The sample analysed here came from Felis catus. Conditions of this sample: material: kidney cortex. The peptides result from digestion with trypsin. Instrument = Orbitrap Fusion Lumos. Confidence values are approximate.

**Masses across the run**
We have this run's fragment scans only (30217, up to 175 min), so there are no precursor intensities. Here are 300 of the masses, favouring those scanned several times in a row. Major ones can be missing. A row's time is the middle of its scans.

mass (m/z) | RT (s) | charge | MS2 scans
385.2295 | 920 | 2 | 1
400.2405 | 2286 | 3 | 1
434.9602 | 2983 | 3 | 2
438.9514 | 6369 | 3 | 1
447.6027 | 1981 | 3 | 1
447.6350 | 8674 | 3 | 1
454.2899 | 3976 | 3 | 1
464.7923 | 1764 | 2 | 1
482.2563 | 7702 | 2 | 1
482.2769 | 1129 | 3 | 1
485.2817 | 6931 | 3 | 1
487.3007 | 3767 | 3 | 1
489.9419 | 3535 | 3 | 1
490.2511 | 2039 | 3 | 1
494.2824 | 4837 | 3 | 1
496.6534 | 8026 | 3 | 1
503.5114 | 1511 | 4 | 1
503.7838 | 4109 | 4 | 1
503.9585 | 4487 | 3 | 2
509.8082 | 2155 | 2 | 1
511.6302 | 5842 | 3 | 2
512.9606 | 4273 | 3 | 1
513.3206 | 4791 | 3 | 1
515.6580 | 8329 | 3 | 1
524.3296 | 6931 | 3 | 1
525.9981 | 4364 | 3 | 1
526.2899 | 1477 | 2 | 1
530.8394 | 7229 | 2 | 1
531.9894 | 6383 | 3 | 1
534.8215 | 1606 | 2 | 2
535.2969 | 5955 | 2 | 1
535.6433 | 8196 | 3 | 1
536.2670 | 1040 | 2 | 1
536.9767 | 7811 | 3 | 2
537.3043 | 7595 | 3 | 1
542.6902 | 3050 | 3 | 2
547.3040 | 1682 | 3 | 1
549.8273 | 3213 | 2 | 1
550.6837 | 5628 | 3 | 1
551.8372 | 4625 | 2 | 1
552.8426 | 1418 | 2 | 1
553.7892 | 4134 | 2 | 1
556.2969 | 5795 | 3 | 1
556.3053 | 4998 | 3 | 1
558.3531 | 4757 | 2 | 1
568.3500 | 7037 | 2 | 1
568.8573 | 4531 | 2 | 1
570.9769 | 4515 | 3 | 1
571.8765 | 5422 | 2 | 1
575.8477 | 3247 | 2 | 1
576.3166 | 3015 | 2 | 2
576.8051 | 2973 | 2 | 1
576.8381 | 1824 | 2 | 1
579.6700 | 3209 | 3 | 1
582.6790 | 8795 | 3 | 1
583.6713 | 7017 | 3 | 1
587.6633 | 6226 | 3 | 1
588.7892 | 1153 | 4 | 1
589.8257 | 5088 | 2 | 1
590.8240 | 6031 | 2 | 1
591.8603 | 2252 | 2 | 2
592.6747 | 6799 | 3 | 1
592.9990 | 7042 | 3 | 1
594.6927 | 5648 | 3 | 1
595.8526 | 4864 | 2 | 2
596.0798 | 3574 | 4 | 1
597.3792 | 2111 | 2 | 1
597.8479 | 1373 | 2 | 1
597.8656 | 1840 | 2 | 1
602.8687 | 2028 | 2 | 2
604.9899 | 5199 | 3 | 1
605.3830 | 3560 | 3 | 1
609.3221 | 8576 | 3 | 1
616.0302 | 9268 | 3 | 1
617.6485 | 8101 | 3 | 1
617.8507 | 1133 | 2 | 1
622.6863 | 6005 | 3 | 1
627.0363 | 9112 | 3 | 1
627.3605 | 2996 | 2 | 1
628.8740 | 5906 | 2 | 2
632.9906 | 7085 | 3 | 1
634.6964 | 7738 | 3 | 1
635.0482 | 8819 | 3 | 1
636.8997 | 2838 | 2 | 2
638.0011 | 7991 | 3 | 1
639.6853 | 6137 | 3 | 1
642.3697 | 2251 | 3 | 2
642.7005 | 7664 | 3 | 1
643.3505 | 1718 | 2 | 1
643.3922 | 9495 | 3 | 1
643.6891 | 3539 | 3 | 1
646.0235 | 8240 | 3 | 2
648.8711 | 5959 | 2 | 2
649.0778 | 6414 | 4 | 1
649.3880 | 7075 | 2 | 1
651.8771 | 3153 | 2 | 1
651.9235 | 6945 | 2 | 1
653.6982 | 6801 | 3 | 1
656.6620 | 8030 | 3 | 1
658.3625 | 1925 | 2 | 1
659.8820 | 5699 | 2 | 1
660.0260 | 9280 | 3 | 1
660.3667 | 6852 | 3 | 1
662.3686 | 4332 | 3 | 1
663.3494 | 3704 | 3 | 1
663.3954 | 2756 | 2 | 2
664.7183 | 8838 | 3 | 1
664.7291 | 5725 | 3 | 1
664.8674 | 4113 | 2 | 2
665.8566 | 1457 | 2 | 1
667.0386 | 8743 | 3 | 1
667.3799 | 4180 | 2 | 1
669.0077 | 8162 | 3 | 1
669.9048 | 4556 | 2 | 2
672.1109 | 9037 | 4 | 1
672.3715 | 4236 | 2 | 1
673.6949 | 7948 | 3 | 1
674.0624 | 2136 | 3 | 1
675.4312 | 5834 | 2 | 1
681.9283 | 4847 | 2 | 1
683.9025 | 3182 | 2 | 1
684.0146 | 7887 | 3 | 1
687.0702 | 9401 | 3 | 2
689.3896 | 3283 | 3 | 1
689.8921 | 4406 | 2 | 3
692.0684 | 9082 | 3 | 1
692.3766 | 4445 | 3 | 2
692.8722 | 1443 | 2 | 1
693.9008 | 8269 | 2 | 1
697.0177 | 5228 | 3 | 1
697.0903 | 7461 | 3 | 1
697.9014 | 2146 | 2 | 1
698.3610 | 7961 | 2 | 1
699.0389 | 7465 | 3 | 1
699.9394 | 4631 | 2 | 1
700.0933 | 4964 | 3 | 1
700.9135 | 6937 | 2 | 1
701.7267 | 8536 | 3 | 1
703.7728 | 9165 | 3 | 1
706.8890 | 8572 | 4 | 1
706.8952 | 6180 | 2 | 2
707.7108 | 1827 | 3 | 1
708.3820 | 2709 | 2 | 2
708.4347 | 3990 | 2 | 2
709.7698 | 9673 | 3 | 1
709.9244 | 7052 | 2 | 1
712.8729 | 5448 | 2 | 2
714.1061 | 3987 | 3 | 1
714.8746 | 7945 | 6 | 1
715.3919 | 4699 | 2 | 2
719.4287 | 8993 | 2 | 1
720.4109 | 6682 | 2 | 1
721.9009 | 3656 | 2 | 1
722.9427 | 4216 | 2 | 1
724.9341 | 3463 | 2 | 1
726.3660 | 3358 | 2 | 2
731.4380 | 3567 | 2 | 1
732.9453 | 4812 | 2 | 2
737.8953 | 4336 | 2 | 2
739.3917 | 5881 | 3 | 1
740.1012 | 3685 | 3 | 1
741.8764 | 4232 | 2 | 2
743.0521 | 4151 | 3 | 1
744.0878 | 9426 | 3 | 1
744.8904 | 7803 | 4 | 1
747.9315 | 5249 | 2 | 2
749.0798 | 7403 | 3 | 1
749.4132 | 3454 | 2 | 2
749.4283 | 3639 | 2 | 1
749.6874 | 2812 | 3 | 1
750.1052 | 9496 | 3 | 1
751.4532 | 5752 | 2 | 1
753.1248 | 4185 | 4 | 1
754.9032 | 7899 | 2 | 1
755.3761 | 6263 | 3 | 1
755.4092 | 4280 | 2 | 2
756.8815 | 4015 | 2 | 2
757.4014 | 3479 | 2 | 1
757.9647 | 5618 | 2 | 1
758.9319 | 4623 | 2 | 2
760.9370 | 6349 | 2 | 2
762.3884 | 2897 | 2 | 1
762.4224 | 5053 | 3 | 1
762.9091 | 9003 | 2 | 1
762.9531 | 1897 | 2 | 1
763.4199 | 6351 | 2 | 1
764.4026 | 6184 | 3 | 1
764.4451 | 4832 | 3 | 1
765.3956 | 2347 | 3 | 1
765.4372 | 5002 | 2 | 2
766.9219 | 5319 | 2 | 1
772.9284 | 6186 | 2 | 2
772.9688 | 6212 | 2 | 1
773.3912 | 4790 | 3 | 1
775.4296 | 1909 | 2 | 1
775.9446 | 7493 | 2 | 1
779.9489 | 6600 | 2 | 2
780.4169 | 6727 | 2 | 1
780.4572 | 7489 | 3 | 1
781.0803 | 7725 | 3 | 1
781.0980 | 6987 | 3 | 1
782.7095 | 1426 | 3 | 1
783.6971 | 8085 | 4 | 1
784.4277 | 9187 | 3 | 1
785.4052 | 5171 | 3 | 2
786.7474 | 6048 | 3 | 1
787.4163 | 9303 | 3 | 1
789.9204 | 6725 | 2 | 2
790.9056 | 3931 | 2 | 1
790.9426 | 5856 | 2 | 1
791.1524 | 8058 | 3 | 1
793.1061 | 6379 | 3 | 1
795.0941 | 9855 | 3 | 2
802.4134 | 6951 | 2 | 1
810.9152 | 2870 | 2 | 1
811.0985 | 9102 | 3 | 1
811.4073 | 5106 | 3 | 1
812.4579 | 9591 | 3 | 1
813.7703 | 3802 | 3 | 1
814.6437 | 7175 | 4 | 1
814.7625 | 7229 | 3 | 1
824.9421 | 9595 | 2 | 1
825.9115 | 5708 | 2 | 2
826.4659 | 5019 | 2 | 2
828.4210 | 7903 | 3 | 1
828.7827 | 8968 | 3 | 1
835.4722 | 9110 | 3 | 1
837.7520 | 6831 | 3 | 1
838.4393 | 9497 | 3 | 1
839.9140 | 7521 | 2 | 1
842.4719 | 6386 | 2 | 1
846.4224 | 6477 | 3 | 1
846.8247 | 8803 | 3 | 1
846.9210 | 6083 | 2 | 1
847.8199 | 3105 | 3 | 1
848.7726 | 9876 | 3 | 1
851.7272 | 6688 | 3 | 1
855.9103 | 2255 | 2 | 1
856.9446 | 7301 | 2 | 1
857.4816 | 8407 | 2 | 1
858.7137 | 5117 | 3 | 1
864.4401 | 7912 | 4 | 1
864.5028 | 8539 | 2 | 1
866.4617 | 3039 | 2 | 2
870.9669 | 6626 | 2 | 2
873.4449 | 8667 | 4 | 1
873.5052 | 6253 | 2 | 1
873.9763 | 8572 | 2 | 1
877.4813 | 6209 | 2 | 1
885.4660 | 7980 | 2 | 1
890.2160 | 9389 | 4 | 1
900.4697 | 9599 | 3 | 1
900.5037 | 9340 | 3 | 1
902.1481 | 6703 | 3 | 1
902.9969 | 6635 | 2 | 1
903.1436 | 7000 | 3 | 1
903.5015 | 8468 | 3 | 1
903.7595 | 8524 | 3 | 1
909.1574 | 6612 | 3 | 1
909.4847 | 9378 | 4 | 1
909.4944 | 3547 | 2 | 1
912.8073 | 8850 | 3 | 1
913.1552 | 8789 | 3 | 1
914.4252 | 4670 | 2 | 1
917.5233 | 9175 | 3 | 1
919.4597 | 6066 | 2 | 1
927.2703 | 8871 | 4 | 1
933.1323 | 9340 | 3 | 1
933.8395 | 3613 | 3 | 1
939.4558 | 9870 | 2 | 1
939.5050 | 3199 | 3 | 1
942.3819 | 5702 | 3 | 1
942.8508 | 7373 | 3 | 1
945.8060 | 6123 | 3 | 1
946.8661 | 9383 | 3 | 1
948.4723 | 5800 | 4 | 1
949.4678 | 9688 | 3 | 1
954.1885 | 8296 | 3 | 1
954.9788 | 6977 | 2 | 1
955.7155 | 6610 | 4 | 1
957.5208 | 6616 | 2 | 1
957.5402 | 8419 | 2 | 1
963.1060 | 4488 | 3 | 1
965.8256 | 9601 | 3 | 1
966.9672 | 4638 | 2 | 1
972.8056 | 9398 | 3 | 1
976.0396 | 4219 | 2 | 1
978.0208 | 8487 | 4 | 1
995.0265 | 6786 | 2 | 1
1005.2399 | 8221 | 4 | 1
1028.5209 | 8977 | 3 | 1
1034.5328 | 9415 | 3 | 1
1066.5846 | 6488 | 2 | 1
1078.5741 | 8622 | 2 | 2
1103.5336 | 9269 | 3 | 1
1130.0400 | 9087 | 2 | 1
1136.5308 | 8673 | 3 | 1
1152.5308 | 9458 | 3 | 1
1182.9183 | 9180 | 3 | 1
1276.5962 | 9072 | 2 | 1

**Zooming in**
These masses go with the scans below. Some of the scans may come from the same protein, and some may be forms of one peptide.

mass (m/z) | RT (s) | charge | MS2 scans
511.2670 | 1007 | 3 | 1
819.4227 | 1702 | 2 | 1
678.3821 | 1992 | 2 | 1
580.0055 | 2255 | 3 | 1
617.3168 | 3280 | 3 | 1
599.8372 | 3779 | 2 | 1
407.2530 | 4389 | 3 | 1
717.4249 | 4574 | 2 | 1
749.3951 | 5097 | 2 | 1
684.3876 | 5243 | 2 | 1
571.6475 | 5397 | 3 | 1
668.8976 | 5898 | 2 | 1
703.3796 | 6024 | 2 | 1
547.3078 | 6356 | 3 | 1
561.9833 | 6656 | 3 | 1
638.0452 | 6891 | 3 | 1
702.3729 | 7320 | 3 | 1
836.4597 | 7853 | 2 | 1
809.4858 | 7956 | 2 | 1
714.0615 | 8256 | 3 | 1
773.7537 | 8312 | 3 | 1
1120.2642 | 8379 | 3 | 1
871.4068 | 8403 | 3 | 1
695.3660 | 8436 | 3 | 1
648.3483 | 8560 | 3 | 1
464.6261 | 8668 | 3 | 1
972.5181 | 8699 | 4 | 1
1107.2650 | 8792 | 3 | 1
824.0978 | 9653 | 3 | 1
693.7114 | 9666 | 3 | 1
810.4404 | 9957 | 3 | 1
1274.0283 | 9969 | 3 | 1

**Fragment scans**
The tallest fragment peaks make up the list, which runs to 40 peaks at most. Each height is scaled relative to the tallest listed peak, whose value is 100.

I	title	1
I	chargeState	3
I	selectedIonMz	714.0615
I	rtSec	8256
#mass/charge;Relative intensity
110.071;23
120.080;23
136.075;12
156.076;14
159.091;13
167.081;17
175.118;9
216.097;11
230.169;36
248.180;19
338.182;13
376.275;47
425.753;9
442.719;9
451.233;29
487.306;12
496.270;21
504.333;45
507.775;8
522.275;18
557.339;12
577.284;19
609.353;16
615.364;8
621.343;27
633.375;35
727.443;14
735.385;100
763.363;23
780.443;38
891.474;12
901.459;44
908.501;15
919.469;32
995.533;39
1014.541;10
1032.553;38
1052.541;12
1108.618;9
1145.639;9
Matched peaks:
  376.275 y1
  504.333 y2
  633.375 y3
  780.443 y4
  908.501 y5
  995.533 y6
  1108.618 y7
  522.275 b2
  621.343 b3
  735.385 b4
  919.469 b6
  1032.553 b7
  1145.639 b8
  487.306 y2-NH3
  615.364 y3-H2O
  891.474 y5-NH3
  901.459 b6-H2O
  1014.541 b7-H2O
  216.097 int(SQ)
  120.080 Imm-F
  136.075 Imm-Y
  230.169 whole tag
Possible peptides:
#1 (tmt)-YEVNPSLISQFEQK(tmt): 99%

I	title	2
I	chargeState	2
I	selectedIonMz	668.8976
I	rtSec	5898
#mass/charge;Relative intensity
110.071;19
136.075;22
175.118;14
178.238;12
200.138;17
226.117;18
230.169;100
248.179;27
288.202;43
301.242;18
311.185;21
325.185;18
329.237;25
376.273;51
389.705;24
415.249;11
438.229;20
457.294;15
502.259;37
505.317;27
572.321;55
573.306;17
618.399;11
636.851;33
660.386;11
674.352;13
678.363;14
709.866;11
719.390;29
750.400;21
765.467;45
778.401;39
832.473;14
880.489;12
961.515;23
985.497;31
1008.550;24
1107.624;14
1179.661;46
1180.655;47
Matched peaks:
  376.273 y1
  505.317 y2
  618.399 y3
  765.467 y4
  880.489 y5
  1008.550 y6
  329.237 b1
  457.294 b2
  572.321 b3
  719.390 b4
  832.473 b5
  961.515 b6
  301.242 a1
  660.386 precursor-NH3 2+
  230.169 whole tag
Possible peptides:
#1 (tmt)-VQDFIEK(tmt): 99%

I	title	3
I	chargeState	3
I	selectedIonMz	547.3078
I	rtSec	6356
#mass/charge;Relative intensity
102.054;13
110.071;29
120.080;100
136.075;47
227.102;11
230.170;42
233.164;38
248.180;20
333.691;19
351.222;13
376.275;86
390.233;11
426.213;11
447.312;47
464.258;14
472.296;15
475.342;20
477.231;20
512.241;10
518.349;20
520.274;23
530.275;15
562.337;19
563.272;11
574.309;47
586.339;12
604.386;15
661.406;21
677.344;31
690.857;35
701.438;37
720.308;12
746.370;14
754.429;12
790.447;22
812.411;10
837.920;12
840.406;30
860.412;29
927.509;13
Matched peaks:
  376.275 y1
  475.342 y2
  604.386 y3
  701.438 y4
  351.222 y4 2+
  530.275 b3
  677.344 b4
  840.406 b5
  812.411 a5
  102.054 Imm-E
  120.080 Imm-F
  136.075 Imm-Y
  230.170 whole tag
Possible peptides:
#1 (tmt)-QGDFYVPEVK(tmt): 99%

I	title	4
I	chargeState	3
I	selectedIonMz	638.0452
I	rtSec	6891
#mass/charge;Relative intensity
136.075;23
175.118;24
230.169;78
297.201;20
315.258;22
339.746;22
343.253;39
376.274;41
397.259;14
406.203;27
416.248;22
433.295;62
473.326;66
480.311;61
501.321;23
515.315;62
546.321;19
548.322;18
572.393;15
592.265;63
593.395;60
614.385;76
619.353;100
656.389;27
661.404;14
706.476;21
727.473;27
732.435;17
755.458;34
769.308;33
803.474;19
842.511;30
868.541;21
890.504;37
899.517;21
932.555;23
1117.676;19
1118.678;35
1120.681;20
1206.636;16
Matched peaks:
  175.118 y1
  619.353 y5
  732.435 y6
  803.474 y7
  890.504 y8
  1206.636 y11
  343.253 b1
  480.311 b2
  593.395 b3
  297.201 b3 2+
  706.476 b4
  397.259 b5 2+
  546.321 b8-H2O 2+
  315.258 a1
  136.075 Imm-Y
  230.169 whole tag
Possible peptides:
#1 (tmt)-IHLISTQSAIPYALR: 99%

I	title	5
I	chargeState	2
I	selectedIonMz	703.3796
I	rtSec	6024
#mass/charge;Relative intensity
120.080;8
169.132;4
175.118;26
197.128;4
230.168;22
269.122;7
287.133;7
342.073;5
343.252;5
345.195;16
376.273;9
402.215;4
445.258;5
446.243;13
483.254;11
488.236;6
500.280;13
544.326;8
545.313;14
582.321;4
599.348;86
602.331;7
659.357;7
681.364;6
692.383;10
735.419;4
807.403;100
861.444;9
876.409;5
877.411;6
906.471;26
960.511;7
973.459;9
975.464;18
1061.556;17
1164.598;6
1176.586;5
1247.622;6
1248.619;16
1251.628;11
Matched peaks:
  175.118 y1
  500.280 y4
  599.348 y5
  861.444 y7
  960.511 y8
  1061.556 y9
  345.195 b1
  446.243 b2
  545.313 b3
  692.383 b4
  807.403 b5
  906.471 b6
  287.133 y2-NH3
  483.254 y4-NH3
  582.321 y5-NH3
  169.132 int(VP-CO)
  197.128 int(VP)
  120.080 Imm-F
  230.168 whole tag
Possible peptides:
#1 (tmt)-DTVFDVPVER: 99%

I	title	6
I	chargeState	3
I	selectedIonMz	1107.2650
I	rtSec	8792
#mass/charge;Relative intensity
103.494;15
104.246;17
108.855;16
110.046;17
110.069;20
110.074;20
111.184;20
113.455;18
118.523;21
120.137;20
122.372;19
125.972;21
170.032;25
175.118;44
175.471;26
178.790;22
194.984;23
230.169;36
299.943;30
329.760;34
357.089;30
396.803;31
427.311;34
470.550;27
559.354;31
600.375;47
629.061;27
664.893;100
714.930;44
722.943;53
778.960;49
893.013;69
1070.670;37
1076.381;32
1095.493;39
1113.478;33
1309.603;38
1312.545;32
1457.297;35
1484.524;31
Matched peaks: -
Possible peptides: no reliable match

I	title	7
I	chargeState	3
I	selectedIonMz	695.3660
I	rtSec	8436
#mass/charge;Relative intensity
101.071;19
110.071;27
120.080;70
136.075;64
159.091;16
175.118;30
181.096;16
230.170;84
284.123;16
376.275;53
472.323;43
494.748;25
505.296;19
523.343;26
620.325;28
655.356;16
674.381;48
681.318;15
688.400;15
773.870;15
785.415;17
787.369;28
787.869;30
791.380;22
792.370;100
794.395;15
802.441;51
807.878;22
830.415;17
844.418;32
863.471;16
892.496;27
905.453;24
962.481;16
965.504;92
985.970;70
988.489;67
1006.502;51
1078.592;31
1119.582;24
Matched peaks:
  175.118 y1
  472.323 y4
  674.381 y6
  802.441 y7
  965.504 y8
  1078.592 y9
  505.296 b2
  620.325 b3
  792.370 b5
  905.453 b6
  1006.502 b7
  1119.582 b8
  785.415 y7-NH3
  988.489 b7-H2O
  101.071 Imm-Q
  120.080 Imm-F
  136.075 Imm-Y
  230.170 whole tag
Possible peptides:
#1 (tmt)-FQDGDLTLYQSN(deam)AILR: 98%

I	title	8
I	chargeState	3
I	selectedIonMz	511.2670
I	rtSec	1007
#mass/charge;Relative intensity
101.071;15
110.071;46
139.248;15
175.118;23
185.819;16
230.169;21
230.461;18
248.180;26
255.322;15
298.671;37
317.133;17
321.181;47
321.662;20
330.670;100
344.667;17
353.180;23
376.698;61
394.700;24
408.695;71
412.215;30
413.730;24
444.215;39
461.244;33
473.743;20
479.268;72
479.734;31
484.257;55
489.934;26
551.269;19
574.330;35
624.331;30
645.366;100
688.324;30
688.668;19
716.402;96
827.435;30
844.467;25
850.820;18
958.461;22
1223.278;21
Matched peaks:
  175.118 y1
  461.244 y4
  574.330 y5
  645.366 y6
  716.402 y7
  844.467 y8
  551.269 b3
  688.324 b4
  344.667 b4 2+
  408.695 b5 2+
  444.215 b6 2+
  958.461 b7
  479.734 b7 2+
  827.435 y8-NH3
  413.730 y8-H2O 2+
  624.331 b4-CH4SO
  489.934 precursor-CH4SO 3+
  101.071 Imm-Q
  110.071 Imm-H
  230.169 whole tag
Possible peptides:
#1 (tmt)-SM(ox)SHQAAIASQR: 99%

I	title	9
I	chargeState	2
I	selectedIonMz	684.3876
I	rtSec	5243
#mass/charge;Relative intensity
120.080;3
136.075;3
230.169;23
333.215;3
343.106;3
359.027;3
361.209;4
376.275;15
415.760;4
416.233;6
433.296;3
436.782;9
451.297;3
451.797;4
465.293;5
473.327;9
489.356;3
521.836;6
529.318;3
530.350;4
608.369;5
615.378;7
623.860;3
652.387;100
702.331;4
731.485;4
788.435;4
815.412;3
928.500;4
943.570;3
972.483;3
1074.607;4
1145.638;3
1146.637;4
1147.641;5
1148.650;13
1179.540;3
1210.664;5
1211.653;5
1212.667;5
Matched peaks:
  376.275 y1
  489.356 y2
  731.485 y4
  361.209 b1
  943.570 y6-CH4SO
  702.331 b4-CH4SO
  815.412 b5-CH4SO
  928.500 b6-CH4SO
  333.215 a1
  652.387 precursor-CH4SO 2+
  230.169 whole tag
Possible peptides:
#1 (tmt)-MM(ox)EEILK(tmt): 80%
#2 (tmt)-M(ox)MEEILK(tmt): 10%

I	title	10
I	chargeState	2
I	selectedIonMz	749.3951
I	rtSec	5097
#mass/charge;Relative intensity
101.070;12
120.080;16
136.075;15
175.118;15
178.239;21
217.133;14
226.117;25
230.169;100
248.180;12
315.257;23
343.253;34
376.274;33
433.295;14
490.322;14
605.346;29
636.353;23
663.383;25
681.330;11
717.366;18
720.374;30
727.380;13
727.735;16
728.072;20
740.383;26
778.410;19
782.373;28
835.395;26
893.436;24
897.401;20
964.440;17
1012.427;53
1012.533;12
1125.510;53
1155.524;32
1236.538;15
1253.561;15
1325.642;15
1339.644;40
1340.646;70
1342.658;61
Matched peaks:
  376.274 y1
  433.295 y2
  663.383 y4
  778.410 y5
  893.436 y6
  1155.524 y8
  343.253 b1
  490.322 b2
  605.346 b3
  720.374 b4
  835.395 b5
  964.440 b6
  315.257 a1
  740.383 precursor-H2O 2+
  120.080 Imm-F
  230.169 whole tag
Possible peptides:
#1 (tmt)-LFDDDETGK(tmt): 99%

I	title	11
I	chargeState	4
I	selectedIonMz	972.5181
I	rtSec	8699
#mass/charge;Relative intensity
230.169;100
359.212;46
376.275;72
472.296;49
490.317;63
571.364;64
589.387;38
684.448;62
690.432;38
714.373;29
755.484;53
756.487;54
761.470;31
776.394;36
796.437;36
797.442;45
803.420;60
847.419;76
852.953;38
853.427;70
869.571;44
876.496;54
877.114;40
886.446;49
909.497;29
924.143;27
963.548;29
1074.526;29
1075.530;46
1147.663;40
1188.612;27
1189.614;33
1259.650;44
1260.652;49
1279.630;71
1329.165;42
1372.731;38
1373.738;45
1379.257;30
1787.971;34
Matched peaks:
  376.275 y1
  490.317 y2
  589.387 y3
  690.432 y4
  761.470 y5
  876.496 y6
  803.420 b10 2+
  852.953 b11 2+
  909.497 b12 2+
  714.373 b15 3+
  776.394 b17 3+
  1279.630 b20 2+
  853.427 b20 3+
  1329.165 b21 2+
  886.446 b21 3+
  924.143 b22 3+
  230.169 whole tag
Possible peptides:
#1 (tmt)-MK(tmt)PEFENAAEVLHGEADSSGVLAAVDATVNK(tmt): 90%

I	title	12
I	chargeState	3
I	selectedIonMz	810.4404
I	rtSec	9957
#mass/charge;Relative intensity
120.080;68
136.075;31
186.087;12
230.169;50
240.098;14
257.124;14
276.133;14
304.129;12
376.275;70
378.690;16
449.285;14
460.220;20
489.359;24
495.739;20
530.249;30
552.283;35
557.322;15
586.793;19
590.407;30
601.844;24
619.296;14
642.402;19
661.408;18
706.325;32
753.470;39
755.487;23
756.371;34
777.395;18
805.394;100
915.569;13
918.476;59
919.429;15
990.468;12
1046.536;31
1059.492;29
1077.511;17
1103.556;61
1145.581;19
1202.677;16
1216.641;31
Matched peaks:
  376.275 y1
  489.359 y2
  590.407 y3
  753.470 y4
  756.371 b5
  919.429 b6
  990.468 b7
  1077.511 b8
  1059.492 b8-H2O
  136.075 Imm-Y
  230.169 whole tag
Possible peptides:
#1 (tmt)-DNPAEYASLMEILYTLK(tmt): 99%

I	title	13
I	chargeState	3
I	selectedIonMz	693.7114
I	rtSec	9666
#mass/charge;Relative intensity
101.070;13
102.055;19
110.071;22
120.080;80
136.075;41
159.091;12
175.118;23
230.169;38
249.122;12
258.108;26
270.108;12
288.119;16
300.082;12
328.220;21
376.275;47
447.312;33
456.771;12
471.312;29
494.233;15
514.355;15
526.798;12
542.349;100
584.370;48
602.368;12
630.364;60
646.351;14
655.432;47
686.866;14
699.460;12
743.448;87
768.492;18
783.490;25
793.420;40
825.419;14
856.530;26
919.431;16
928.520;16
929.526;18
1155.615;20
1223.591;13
Matched peaks:
  175.118 y1
  494.233 y4
  793.420 y7
  1223.591 y11
  630.364 b4
  743.448 b5
  856.530 b6
  1155.615 b9-H2O
  602.368 a4
  102.055 Imm-E
  120.080 Imm-F
  230.169 whole tag
Possible peptides:
#1 (tmt)-ETGLLLDDSLVSLFGN(deam)R: 70%

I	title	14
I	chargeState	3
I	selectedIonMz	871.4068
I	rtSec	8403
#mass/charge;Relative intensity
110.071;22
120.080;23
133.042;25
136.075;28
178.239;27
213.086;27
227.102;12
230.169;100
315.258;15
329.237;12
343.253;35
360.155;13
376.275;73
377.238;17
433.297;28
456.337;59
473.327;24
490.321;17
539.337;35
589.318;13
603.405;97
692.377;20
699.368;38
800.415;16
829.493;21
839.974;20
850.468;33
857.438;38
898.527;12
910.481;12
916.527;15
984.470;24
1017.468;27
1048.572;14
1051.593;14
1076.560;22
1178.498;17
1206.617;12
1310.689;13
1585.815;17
Matched peaks:
  376.275 y1
  539.337 y2
  699.368 y3
  800.415 y4
  857.438 y5
  1017.468 y6
  343.253 b1
  456.337 b2
  603.405 b3
  829.493 b5
  916.527 b6
  1076.560 b7
  898.527 b6-H2O
  315.258 a1
  1048.572 a7
  213.086 int(PD)
  227.102 int(PE)
  360.155 int(PDF)
  120.080 Imm-F
  133.042 Imm-C(cam)
  136.075 Imm-Y
  230.169 whole tag
Possible peptides:
#1 (tmt)-ILFPESC(cam)PDFC(cam)C(cam)GTC(cam)YK(tmt): 99%

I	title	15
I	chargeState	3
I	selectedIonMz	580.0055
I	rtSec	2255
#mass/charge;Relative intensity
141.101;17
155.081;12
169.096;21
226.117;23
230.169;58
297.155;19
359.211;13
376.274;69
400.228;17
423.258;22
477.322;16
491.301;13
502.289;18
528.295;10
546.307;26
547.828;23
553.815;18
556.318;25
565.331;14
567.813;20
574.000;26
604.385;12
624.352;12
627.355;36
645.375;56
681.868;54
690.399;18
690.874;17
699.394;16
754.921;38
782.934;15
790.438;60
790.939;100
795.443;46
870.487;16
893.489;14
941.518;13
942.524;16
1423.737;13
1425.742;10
Matched peaks:
  376.274 y1
  491.301 y2
  604.385 y3
  893.489 y6
  690.399 y8 2+
  359.211 b1
  423.258 b3 2+
  502.289 b5 2+
  567.813 b6 2+
  624.352 b7 2+
  681.868 b8 2+
  574.000 precursor-H2O 3+
  645.375 int(K(tmt)ETG)
  230.169 whole tag
Possible peptides:
#1 (tmt)-EK(tmt)ETGMLDK(tmt): 99%

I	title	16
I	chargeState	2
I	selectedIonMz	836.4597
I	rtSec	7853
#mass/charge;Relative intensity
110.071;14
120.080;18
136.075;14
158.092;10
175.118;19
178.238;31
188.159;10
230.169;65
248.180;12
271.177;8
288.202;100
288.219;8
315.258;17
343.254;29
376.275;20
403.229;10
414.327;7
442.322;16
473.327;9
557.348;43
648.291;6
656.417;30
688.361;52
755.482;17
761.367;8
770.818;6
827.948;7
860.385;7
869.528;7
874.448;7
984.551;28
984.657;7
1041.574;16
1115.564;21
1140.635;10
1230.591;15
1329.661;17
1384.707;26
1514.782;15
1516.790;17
Matched peaks:
  175.118 y1
  288.202 y2
  403.229 y3
  688.361 y6
  1115.564 y10
  1230.591 y11
  1329.661 y12
  343.254 b1
  442.322 b2
  557.348 b3
  656.417 b4
  755.482 b5
  869.528 b6
  984.551 b7
  1041.574 b8
  1140.635 b9
  1384.707 b11
  158.092 y1-NH3
  271.177 y2-NH3
  315.258 a1
  414.327 a2
  827.948 precursor-NH3 2+
  230.169 whole tag
Possible peptides:
#1 (tmt)-LVDVVNDGVEDLR: 99%

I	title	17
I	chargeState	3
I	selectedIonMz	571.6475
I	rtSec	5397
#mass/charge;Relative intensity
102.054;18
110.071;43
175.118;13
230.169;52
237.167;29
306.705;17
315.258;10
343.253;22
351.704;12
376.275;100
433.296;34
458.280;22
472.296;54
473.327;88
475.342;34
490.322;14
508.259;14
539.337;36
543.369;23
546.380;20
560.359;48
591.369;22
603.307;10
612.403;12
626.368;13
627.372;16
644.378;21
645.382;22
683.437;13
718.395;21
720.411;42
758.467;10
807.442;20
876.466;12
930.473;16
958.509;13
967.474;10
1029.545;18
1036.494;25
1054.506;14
Matched peaks:
  376.275 y1
  473.327 y2
  237.167 y2 2+
  560.359 y3
  343.253 b1
  490.322 b2
  591.369 b3
  720.411 b4
  807.442 b5
  967.474 b6
  1054.506 b7
  603.307 y9-H2O 2+
  1036.494 b7-H2O
  315.258 a1
  102.054 Imm-E
  230.169 whole tag
Possible peptides:
#1 (tmt)-LFTESC(cam)SVSPK(tmt): 99%

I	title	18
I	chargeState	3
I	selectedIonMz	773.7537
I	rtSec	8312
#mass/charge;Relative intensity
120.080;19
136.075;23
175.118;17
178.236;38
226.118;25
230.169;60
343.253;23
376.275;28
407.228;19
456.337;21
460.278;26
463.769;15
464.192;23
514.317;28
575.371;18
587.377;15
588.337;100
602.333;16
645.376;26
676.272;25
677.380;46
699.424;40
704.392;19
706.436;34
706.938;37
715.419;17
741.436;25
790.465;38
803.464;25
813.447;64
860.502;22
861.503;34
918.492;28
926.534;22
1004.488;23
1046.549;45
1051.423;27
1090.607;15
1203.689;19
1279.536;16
Matched peaks:
  175.118 y1
  704.392 y6
  803.464 y7
  918.492 y8
  1046.549 y9
  514.317 b3
  677.380 b4
  790.465 b5
  861.503 b6
  136.075 Imm-Y
  230.169 whole tag
Possible peptides:
#1 (tmt)-GNIYLAGQNIQDVSLESLR: 99%

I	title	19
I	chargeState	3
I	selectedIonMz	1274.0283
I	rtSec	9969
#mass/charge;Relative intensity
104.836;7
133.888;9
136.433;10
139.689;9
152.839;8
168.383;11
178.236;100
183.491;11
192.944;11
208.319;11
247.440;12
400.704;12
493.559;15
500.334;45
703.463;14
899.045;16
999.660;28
Matched peaks:
  999.660 b5
  500.334 b5 2+
  703.463 b9 2+
  899.045 b12 2+
Possible peptides:
#1 (tmt)-AILK(tmt)DPPVILYDEATSSLDSITEETILGAMR: 60%

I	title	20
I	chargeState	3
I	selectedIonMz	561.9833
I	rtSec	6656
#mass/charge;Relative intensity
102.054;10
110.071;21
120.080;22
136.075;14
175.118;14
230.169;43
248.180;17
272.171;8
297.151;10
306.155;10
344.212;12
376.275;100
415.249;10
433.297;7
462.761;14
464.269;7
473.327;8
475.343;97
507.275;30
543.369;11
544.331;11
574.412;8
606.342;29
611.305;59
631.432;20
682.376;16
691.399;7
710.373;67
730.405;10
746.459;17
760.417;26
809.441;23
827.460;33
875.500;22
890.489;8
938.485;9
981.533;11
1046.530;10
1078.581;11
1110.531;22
Matched peaks:
  376.275 y1
  475.343 y2
  574.412 y3
  631.432 y4
  746.459 y5
  875.500 y6
  464.269 b2
  611.305 b3
  710.373 b4
  809.441 b5
  938.485 b6
  1110.531 b8
  1046.530 b8-CH4SO
  682.376 a4
  102.054 Imm-E
  120.080 Imm-F
  230.169 whole tag
Possible peptides:
#1 (tmt)-FSM(ox)VVEDGVVK(tmt): 99%

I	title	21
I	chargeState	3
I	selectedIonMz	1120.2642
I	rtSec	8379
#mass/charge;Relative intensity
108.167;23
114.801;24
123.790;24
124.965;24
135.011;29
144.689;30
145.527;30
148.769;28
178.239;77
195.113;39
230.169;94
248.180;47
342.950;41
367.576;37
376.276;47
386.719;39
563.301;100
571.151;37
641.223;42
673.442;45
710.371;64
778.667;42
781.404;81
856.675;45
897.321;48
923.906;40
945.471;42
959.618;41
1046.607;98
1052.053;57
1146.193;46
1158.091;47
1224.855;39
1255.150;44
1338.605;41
Matched peaks:
  376.276 y1
  673.442 y4
  1046.607 y7
  563.301 b3
  710.371 b4
  781.404 b5
  230.169 whole tag
Possible peptides:
#1 (tmt)-AFDFAPPEAVPEQK(tmt)DPDPEFPTVK(tmt): 90%

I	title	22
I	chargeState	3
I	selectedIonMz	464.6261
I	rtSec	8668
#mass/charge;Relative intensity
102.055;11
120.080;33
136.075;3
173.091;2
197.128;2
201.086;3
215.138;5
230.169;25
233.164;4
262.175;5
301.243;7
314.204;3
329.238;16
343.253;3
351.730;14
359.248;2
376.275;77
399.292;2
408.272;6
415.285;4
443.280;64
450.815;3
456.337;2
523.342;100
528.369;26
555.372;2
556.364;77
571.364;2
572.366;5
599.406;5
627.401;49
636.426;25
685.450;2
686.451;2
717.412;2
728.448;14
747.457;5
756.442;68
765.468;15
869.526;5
Matched peaks:
  376.275 y1
  523.342 y2
  262.175 y2 2+
  636.426 y3
  765.468 y4
  329.238 b1
  443.280 b2
  556.364 b3
  627.401 b4
  756.442 b5
  869.526 b6
  359.248 y1-NH3
  747.457 y4-H2O
  301.243 a1
  415.285 a2
  528.369 a3
  599.406 a4
  728.448 a5
  173.091 int(AE-CO)
  201.086 int(AE)
  102.055 Imm-E
  120.080 Imm-F
  230.169 whole tag
Possible peptides:
#1 (tmt)-VNLAELFK(tmt): 99%

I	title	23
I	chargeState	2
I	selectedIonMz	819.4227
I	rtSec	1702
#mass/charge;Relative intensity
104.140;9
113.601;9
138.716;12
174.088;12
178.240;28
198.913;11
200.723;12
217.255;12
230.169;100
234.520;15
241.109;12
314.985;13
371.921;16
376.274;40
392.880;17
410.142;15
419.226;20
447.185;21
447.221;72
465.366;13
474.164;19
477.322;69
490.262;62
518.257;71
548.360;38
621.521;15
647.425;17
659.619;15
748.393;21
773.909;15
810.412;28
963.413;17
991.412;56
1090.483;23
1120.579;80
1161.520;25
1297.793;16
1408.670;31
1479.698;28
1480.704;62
Matched peaks:
  376.274 y1
  477.322 y2
  548.360 y3
  647.425 y4
  1120.579 y8
  447.221 b2
  518.257 b3
  991.412 b7
  1090.483 b8
  1161.520 b9
  419.226 a2
  490.262 a3
  963.413 a7
  810.412 precursor-H2O 2+
  474.164 int(PSC(cam)E)
  230.169 whole tag
Possible peptides:
#1 (tmt)-GC(cam)APSC(cam)EVATK(tmt): 99%

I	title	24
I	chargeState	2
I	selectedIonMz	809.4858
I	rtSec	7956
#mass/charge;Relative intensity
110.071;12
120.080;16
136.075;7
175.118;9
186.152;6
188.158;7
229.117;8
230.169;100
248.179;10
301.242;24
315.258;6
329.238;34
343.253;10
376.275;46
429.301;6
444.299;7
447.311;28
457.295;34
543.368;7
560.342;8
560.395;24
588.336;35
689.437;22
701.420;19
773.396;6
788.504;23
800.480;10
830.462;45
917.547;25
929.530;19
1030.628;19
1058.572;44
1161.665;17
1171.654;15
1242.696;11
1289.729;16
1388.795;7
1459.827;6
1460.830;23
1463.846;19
Matched peaks:
  376.275 y1
  447.311 y2
  560.395 y3
  689.437 y4
  788.504 y5
  917.547 y6
  1030.628 y7
  1161.665 y8
  1289.729 y9
  329.238 b1
  457.295 b2
  588.336 b3
  701.420 b4
  830.462 b5
  929.530 b6
  1058.572 b7
  1171.654 b8
  1242.696 b9
  543.368 y3-NH3
  301.242 a1
  429.301 a2
  560.342 a3
  800.480 precursor-H2O 2+
  229.117 int(EV)
  230.169 whole tag
Possible peptides:
#1 (tmt)-VQMLEVELAK(tmt): 99%

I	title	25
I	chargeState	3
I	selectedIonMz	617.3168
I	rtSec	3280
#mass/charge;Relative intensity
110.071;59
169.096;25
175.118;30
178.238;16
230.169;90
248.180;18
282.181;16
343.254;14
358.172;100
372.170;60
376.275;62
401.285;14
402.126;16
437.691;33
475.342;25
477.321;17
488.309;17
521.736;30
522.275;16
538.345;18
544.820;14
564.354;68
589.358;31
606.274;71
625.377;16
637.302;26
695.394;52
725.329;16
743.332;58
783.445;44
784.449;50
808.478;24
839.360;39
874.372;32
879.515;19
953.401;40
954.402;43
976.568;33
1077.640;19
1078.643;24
Matched peaks:
  376.275 y1
  477.321 y2
  564.354 y3
  695.394 y4
  808.478 y5
  879.515 y6
  976.568 y7
  606.274 b3
  743.332 b4
  372.170 b4 2+
  874.372 b5
  437.691 b5 2+
  521.736 b7 2+
  725.329 b4-H2O
  169.096 int(PA)
  282.181 int(PAL)
  110.071 Imm-H
  230.169 whole tag
Possible peptides:
#1 (tmt)-TC(cam)DHMPALMSTK(tmt): 99%

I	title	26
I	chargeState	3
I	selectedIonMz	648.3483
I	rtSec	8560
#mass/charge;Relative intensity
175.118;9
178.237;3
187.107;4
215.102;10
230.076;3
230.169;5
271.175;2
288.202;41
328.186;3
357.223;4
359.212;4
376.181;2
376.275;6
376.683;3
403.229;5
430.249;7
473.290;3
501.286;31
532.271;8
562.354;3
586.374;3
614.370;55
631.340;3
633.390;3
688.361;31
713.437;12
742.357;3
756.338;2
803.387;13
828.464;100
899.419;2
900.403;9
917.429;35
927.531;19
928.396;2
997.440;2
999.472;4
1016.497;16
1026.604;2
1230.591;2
Against scan 16, the neutral mass is about 271.12 Da heavier. Shared peaks include that scan's y1, y2, y3, y6 and y11. Shifted by that mass: that scan's b1 to 614.370 (b4 here), b2 to 713.437 (b5 here), b3 to 828.464 (b6 here), b4 to 927.531 (b7 here), b5 to 1026.604 (b8 here).
Matched peaks:
  175.118 y1
  288.202 y2
  403.229 y3
  532.271 y4
  631.340 y5
  688.361 y6
  803.387 y7
  917.429 y8
  1016.497 y9
  1230.591 y11
  359.212 b1
  430.249 b2
  501.286 b3
  614.370 b4
  713.437 b5
  828.464 b6
  927.531 b7
  1026.604 b8
  271.175 y2-NH3
  899.419 y8-H2O
  900.403 y8-NH3
  999.472 y9-NH3
  473.290 a3
  586.374 a4
  187.107 int(VD-CO)
  215.102 int(VD)
  230.076 int(ND)
  328.186 int(LVD)
  230.169 whole tag
Possible peptides:
#1 (tmt)-EAALVDVVNDGVEDLR: 99%

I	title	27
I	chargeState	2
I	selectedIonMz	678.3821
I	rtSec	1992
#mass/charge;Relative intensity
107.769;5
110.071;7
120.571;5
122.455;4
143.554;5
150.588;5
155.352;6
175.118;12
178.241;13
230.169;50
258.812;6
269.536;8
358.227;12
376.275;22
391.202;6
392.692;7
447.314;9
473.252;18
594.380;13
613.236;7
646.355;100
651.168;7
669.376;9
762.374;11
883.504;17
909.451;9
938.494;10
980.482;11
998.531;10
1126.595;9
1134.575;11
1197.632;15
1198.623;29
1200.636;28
Matched peaks:
  376.275 y1
  447.314 y2
  594.380 y3
  883.504 y6
  998.531 y7
  358.227 b1
  473.252 b2
  762.374 b5
  909.451 b6
  980.482 b7
  669.376 precursor-H2O 2+
  230.169 whole tag
Possible peptides:
#1 (tmt)-QDSTTFAK(tmt): 99%

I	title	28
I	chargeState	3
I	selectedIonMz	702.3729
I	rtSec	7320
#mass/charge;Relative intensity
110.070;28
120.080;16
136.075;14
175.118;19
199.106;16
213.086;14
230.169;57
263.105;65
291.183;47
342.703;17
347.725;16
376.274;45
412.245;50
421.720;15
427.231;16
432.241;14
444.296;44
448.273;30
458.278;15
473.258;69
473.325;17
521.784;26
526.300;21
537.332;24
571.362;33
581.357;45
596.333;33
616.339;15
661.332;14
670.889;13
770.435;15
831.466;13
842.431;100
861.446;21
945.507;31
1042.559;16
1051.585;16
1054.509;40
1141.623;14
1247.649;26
Matched peaks:
  175.118 y1
  616.339 y6
  842.431 y8
  421.720 y8 2+
  1054.509 y10
  444.296 b2
  581.357 b3
  291.183 b3 2+
  347.725 b4 2+
  412.245 b5 2+
  1051.585 b7
  526.300 b7 2+
  213.086 int(DP)
  110.070 Imm-H
  230.169 whole tag
Possible peptides:
#1 (tmt)-TLHLELDPDPEGDLGVR: 99%

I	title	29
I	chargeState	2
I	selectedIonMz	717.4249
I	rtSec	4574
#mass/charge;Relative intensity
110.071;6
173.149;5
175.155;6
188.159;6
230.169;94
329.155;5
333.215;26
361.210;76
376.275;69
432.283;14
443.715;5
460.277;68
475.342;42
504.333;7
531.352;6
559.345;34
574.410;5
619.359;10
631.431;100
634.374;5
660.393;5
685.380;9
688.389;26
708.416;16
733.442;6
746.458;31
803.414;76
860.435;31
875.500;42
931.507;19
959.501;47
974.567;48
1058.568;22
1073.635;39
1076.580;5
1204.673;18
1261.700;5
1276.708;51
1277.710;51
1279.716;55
Compared with scan 20, the neutral mass is about 250.09 Da lighter. Shared peaks include scan 20's y1, y2, y3, y4, y5 and y6. Moved by the same mass: scan 20's b3 to 361.210 (b1 here), b4 to 460.277 (b2 here), b5 to 559.345 (b3 here), b6 to 688.389 (b4 here), b8 to 860.435 (b6 here).
Matched peaks:
  376.275 y1
  475.342 y2
  574.410 y3
  631.431 y4
  746.458 y5
  875.500 y6
  974.567 y7
  1073.635 y8
  361.210 b1
  460.277 b2
  559.345 b3
  688.389 b4
  803.414 b5
  860.435 b6
  959.501 b7
  1058.568 b8
  333.215 a1
  432.283 a2
  531.352 a3
  660.393 a4
  931.507 a7
  708.416 precursor-H2O 2+
  230.169 whole tag
Possible peptides:
#1 (tmt)-MVVEDGVVK(tmt): 99%

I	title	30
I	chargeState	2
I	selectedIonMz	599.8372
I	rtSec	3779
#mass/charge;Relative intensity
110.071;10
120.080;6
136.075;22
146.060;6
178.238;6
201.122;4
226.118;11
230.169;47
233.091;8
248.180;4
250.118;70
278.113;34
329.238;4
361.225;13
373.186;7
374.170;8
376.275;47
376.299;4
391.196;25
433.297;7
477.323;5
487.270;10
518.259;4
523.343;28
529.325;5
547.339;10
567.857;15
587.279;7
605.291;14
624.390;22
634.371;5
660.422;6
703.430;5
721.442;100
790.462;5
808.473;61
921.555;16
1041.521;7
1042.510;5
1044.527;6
Matched peaks:
  376.275 y1
  523.343 y2
  624.390 y3
  721.442 y4
  361.225 y4 2+
  808.473 y5
  921.555 y6
  278.113 b2
  391.196 b3
  703.430 y4-H2O
  790.462 y5-H2O
  373.186 b3-H2O
  374.170 b3-NH3
  250.118 a2
  201.122 int(LS)
  120.080 Imm-F
  136.075 Imm-Y
  230.169 whole tag
Possible peptides:
#1 NYLSPTFK(tmt): 99%

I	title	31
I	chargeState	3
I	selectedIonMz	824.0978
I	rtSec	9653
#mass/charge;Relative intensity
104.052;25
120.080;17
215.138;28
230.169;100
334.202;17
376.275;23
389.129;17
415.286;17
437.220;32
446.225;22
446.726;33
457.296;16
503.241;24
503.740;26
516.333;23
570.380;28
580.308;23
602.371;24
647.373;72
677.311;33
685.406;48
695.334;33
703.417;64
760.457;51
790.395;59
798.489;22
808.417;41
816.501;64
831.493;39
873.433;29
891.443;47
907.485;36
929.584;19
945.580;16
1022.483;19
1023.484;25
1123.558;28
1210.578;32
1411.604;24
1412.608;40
Matched peaks:
  580.308 y4
  695.334 y5
  808.417 y6
  907.485 y7
  1123.558 y9
  602.371 b4
  703.417 b5
  816.501 b6
  929.584 b7
  685.406 b5-H2O
  798.489 b6-H2O
  230.169 whole tag
Possible peptides:
#1 (tmt)-SIATTLIDDTSSEVLDELYR: 99%

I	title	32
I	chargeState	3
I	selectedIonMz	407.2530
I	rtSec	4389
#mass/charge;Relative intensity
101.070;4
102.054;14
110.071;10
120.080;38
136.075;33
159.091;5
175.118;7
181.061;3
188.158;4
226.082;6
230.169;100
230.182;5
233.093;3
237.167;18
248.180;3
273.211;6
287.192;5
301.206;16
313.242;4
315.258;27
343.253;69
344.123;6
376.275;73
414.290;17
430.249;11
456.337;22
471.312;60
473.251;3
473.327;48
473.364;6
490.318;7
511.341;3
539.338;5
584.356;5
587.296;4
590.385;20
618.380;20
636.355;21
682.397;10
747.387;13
Matched peaks:
  376.275 y1
  473.327 y2
  237.167 y2 2+
  301.206 b1
  414.290 b2
  471.312 b3
  618.380 b4
  584.356 y3-H2O
  273.211 a1
  590.385 a4
  102.054 Imm-E
  120.080 Imm-F
  230.169 whole tag
Possible peptides:
#1 (tmt)-ALGFEPK(tmt): 98%

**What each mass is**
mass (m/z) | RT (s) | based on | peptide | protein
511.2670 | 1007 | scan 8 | (tmt)-SM(ox)SHQAAIASQR | VPS26B
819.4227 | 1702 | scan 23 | (tmt)-GC(cam)APSC(cam)EVATK(tmt) | UPAR/Ly6 domain-containing protein (A0ABI7VXQ9)
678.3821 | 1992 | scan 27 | (tmt)-QDSTTFAK(tmt) | LMO7
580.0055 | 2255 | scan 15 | (tmt)-EK(tmt)ETGMLDK(tmt) | UGGT1
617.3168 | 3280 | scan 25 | (tmt)-TC(cam)DHMPALMSTK(tmt) | PLVAP
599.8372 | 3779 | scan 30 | NYLSPTFK(tmt) | UGGT1
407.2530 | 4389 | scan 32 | (tmt)-ALGFEPK(tmt) | CETN2
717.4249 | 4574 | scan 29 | (tmt)-MVVEDGVVK(tmt) | Peroxiredoxin-5 (A0ABI7YRC6)
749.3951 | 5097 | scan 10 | (tmt)-LFDDDETGK(tmt) | CETN2
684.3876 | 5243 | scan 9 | (tmt)-MM(ox)EEILK(tmt) (site uncertain) | FGG
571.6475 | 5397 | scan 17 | (tmt)-LFTESC(cam)SVSPK(tmt) | TEX264
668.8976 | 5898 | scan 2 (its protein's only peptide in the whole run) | (tmt)-VQDFIEK(tmt) | PLBD1 (rests on one peptide)
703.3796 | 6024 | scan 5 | (tmt)-DTVFDVPVER | BBOX1
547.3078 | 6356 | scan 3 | (tmt)-QGDFYVPEVK(tmt) | TEX264
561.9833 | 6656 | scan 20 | (tmt)-FSM(ox)VVEDGVVK(tmt) | Peroxiredoxin-5 (A0ABI7YRC6)
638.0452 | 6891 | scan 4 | (tmt)-IHLISTQSAIPYALR | FGG
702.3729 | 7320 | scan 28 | (tmt)-TLHLELDPDPEGDLGVR | SIGIRR
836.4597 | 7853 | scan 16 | (tmt)-LVDVVNDGVEDLR | GSTP1
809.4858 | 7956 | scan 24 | (tmt)-VQMLEVELAK(tmt) | PLVAP
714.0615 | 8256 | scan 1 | (tmt)-YEVNPSLISQFEQK(tmt) | CTPS2
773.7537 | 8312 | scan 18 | (tmt)-GNIYLAGQNIQDVSLESLR | ABCB7
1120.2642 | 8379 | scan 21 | (tmt)-AFDFAPPEAVPEQK(tmt)DPDPEFPTVK(tmt) | PGM2
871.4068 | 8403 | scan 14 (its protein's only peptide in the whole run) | (tmt)-ILFPESC(cam)PDFC(cam)C(cam)GTC(cam)YK(tmt) | SHISA5 (rests on one peptide)
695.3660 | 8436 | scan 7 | (tmt)-FQDGDLTLYQSN(deam)AILR | GSTP1
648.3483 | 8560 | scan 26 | (tmt)-EAALVDVVNDGVEDLR | GSTP1
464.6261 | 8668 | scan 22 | (tmt)-VNLAELFK(tmt) | Peroxiredoxin-5 (A0ABI7YRC6)
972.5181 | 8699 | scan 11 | (tmt)-MK(tmt)PEFENAAEVLHGEADSSGVLAAVDATVNK(tmt) | PDIA5
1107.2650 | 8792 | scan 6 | unknown | -
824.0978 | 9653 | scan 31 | (tmt)-SIATTLIDDTSSEVLDELYR | TNFAIP8L3
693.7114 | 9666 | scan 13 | (tmt)-ETGLLLDDSLVSLFGN(deam)R (uncertain) | Peroxiredoxin-5 (A0ABI7YRC6), if the peptide is right
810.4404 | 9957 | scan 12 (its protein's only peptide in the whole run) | (tmt)-DNPAEYASLMEILYTLK(tmt) | COG7 (rests on one peptide)
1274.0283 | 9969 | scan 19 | (tmt)-AILK(tmt)DPPVILYDEATSSLDSITEETILGAMR (uncertain) | ABCB7, if the peptide is right

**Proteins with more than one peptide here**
- Scans 3 and 17: 2 peptides of Testis expressed 264, ER-phagy receptor (TEX264, A0ABI8AQ65). These scans cover residues 85-95 and 209-218 of its 335 residues.
- Scans 4 and 9: 2 peptides of Fibrinogen C-terminal domain-containing protein (FGG, A0ABI7YZQ5). These scans cover residues 115-121 and 270-284 of its 448 residues.
- Scans 7, 16 and 26: 3 peptides of glutathione transferase (GSTP1, A0ABI7Z468). These scans cover residues 284-299 and 314-329 of its 438 residues.
- Scans 10 and 32: 2 peptides of EF-hand domain-containing protein (CETN2, A0ABI7VRJ7). These scans cover residues 59-65 and 112-120 of its 172 residues.
- Scans 15 and 30: 2 peptides of UDP-glucose glycoprotein glucosyltransferase 1 (UGGT1, A0ABI7YAP5). These scans cover residues 1294-1301 and 1531-1539 of its 1556 residues.
- Scans 20, 22 and 29: 3 peptides of Peroxiredoxin-5 (A0ABI7YRC6). These scans cover residues 22-29 and 127-137 of its 160 residues. Scan 13 may belong here too.
- Scans 24 and 25: 2 peptides of Plasmalemma vesicle associated protein (PLVAP, A0ABI8A7S7). These scans cover residues 164-173 and 270-281 of its 481 residues.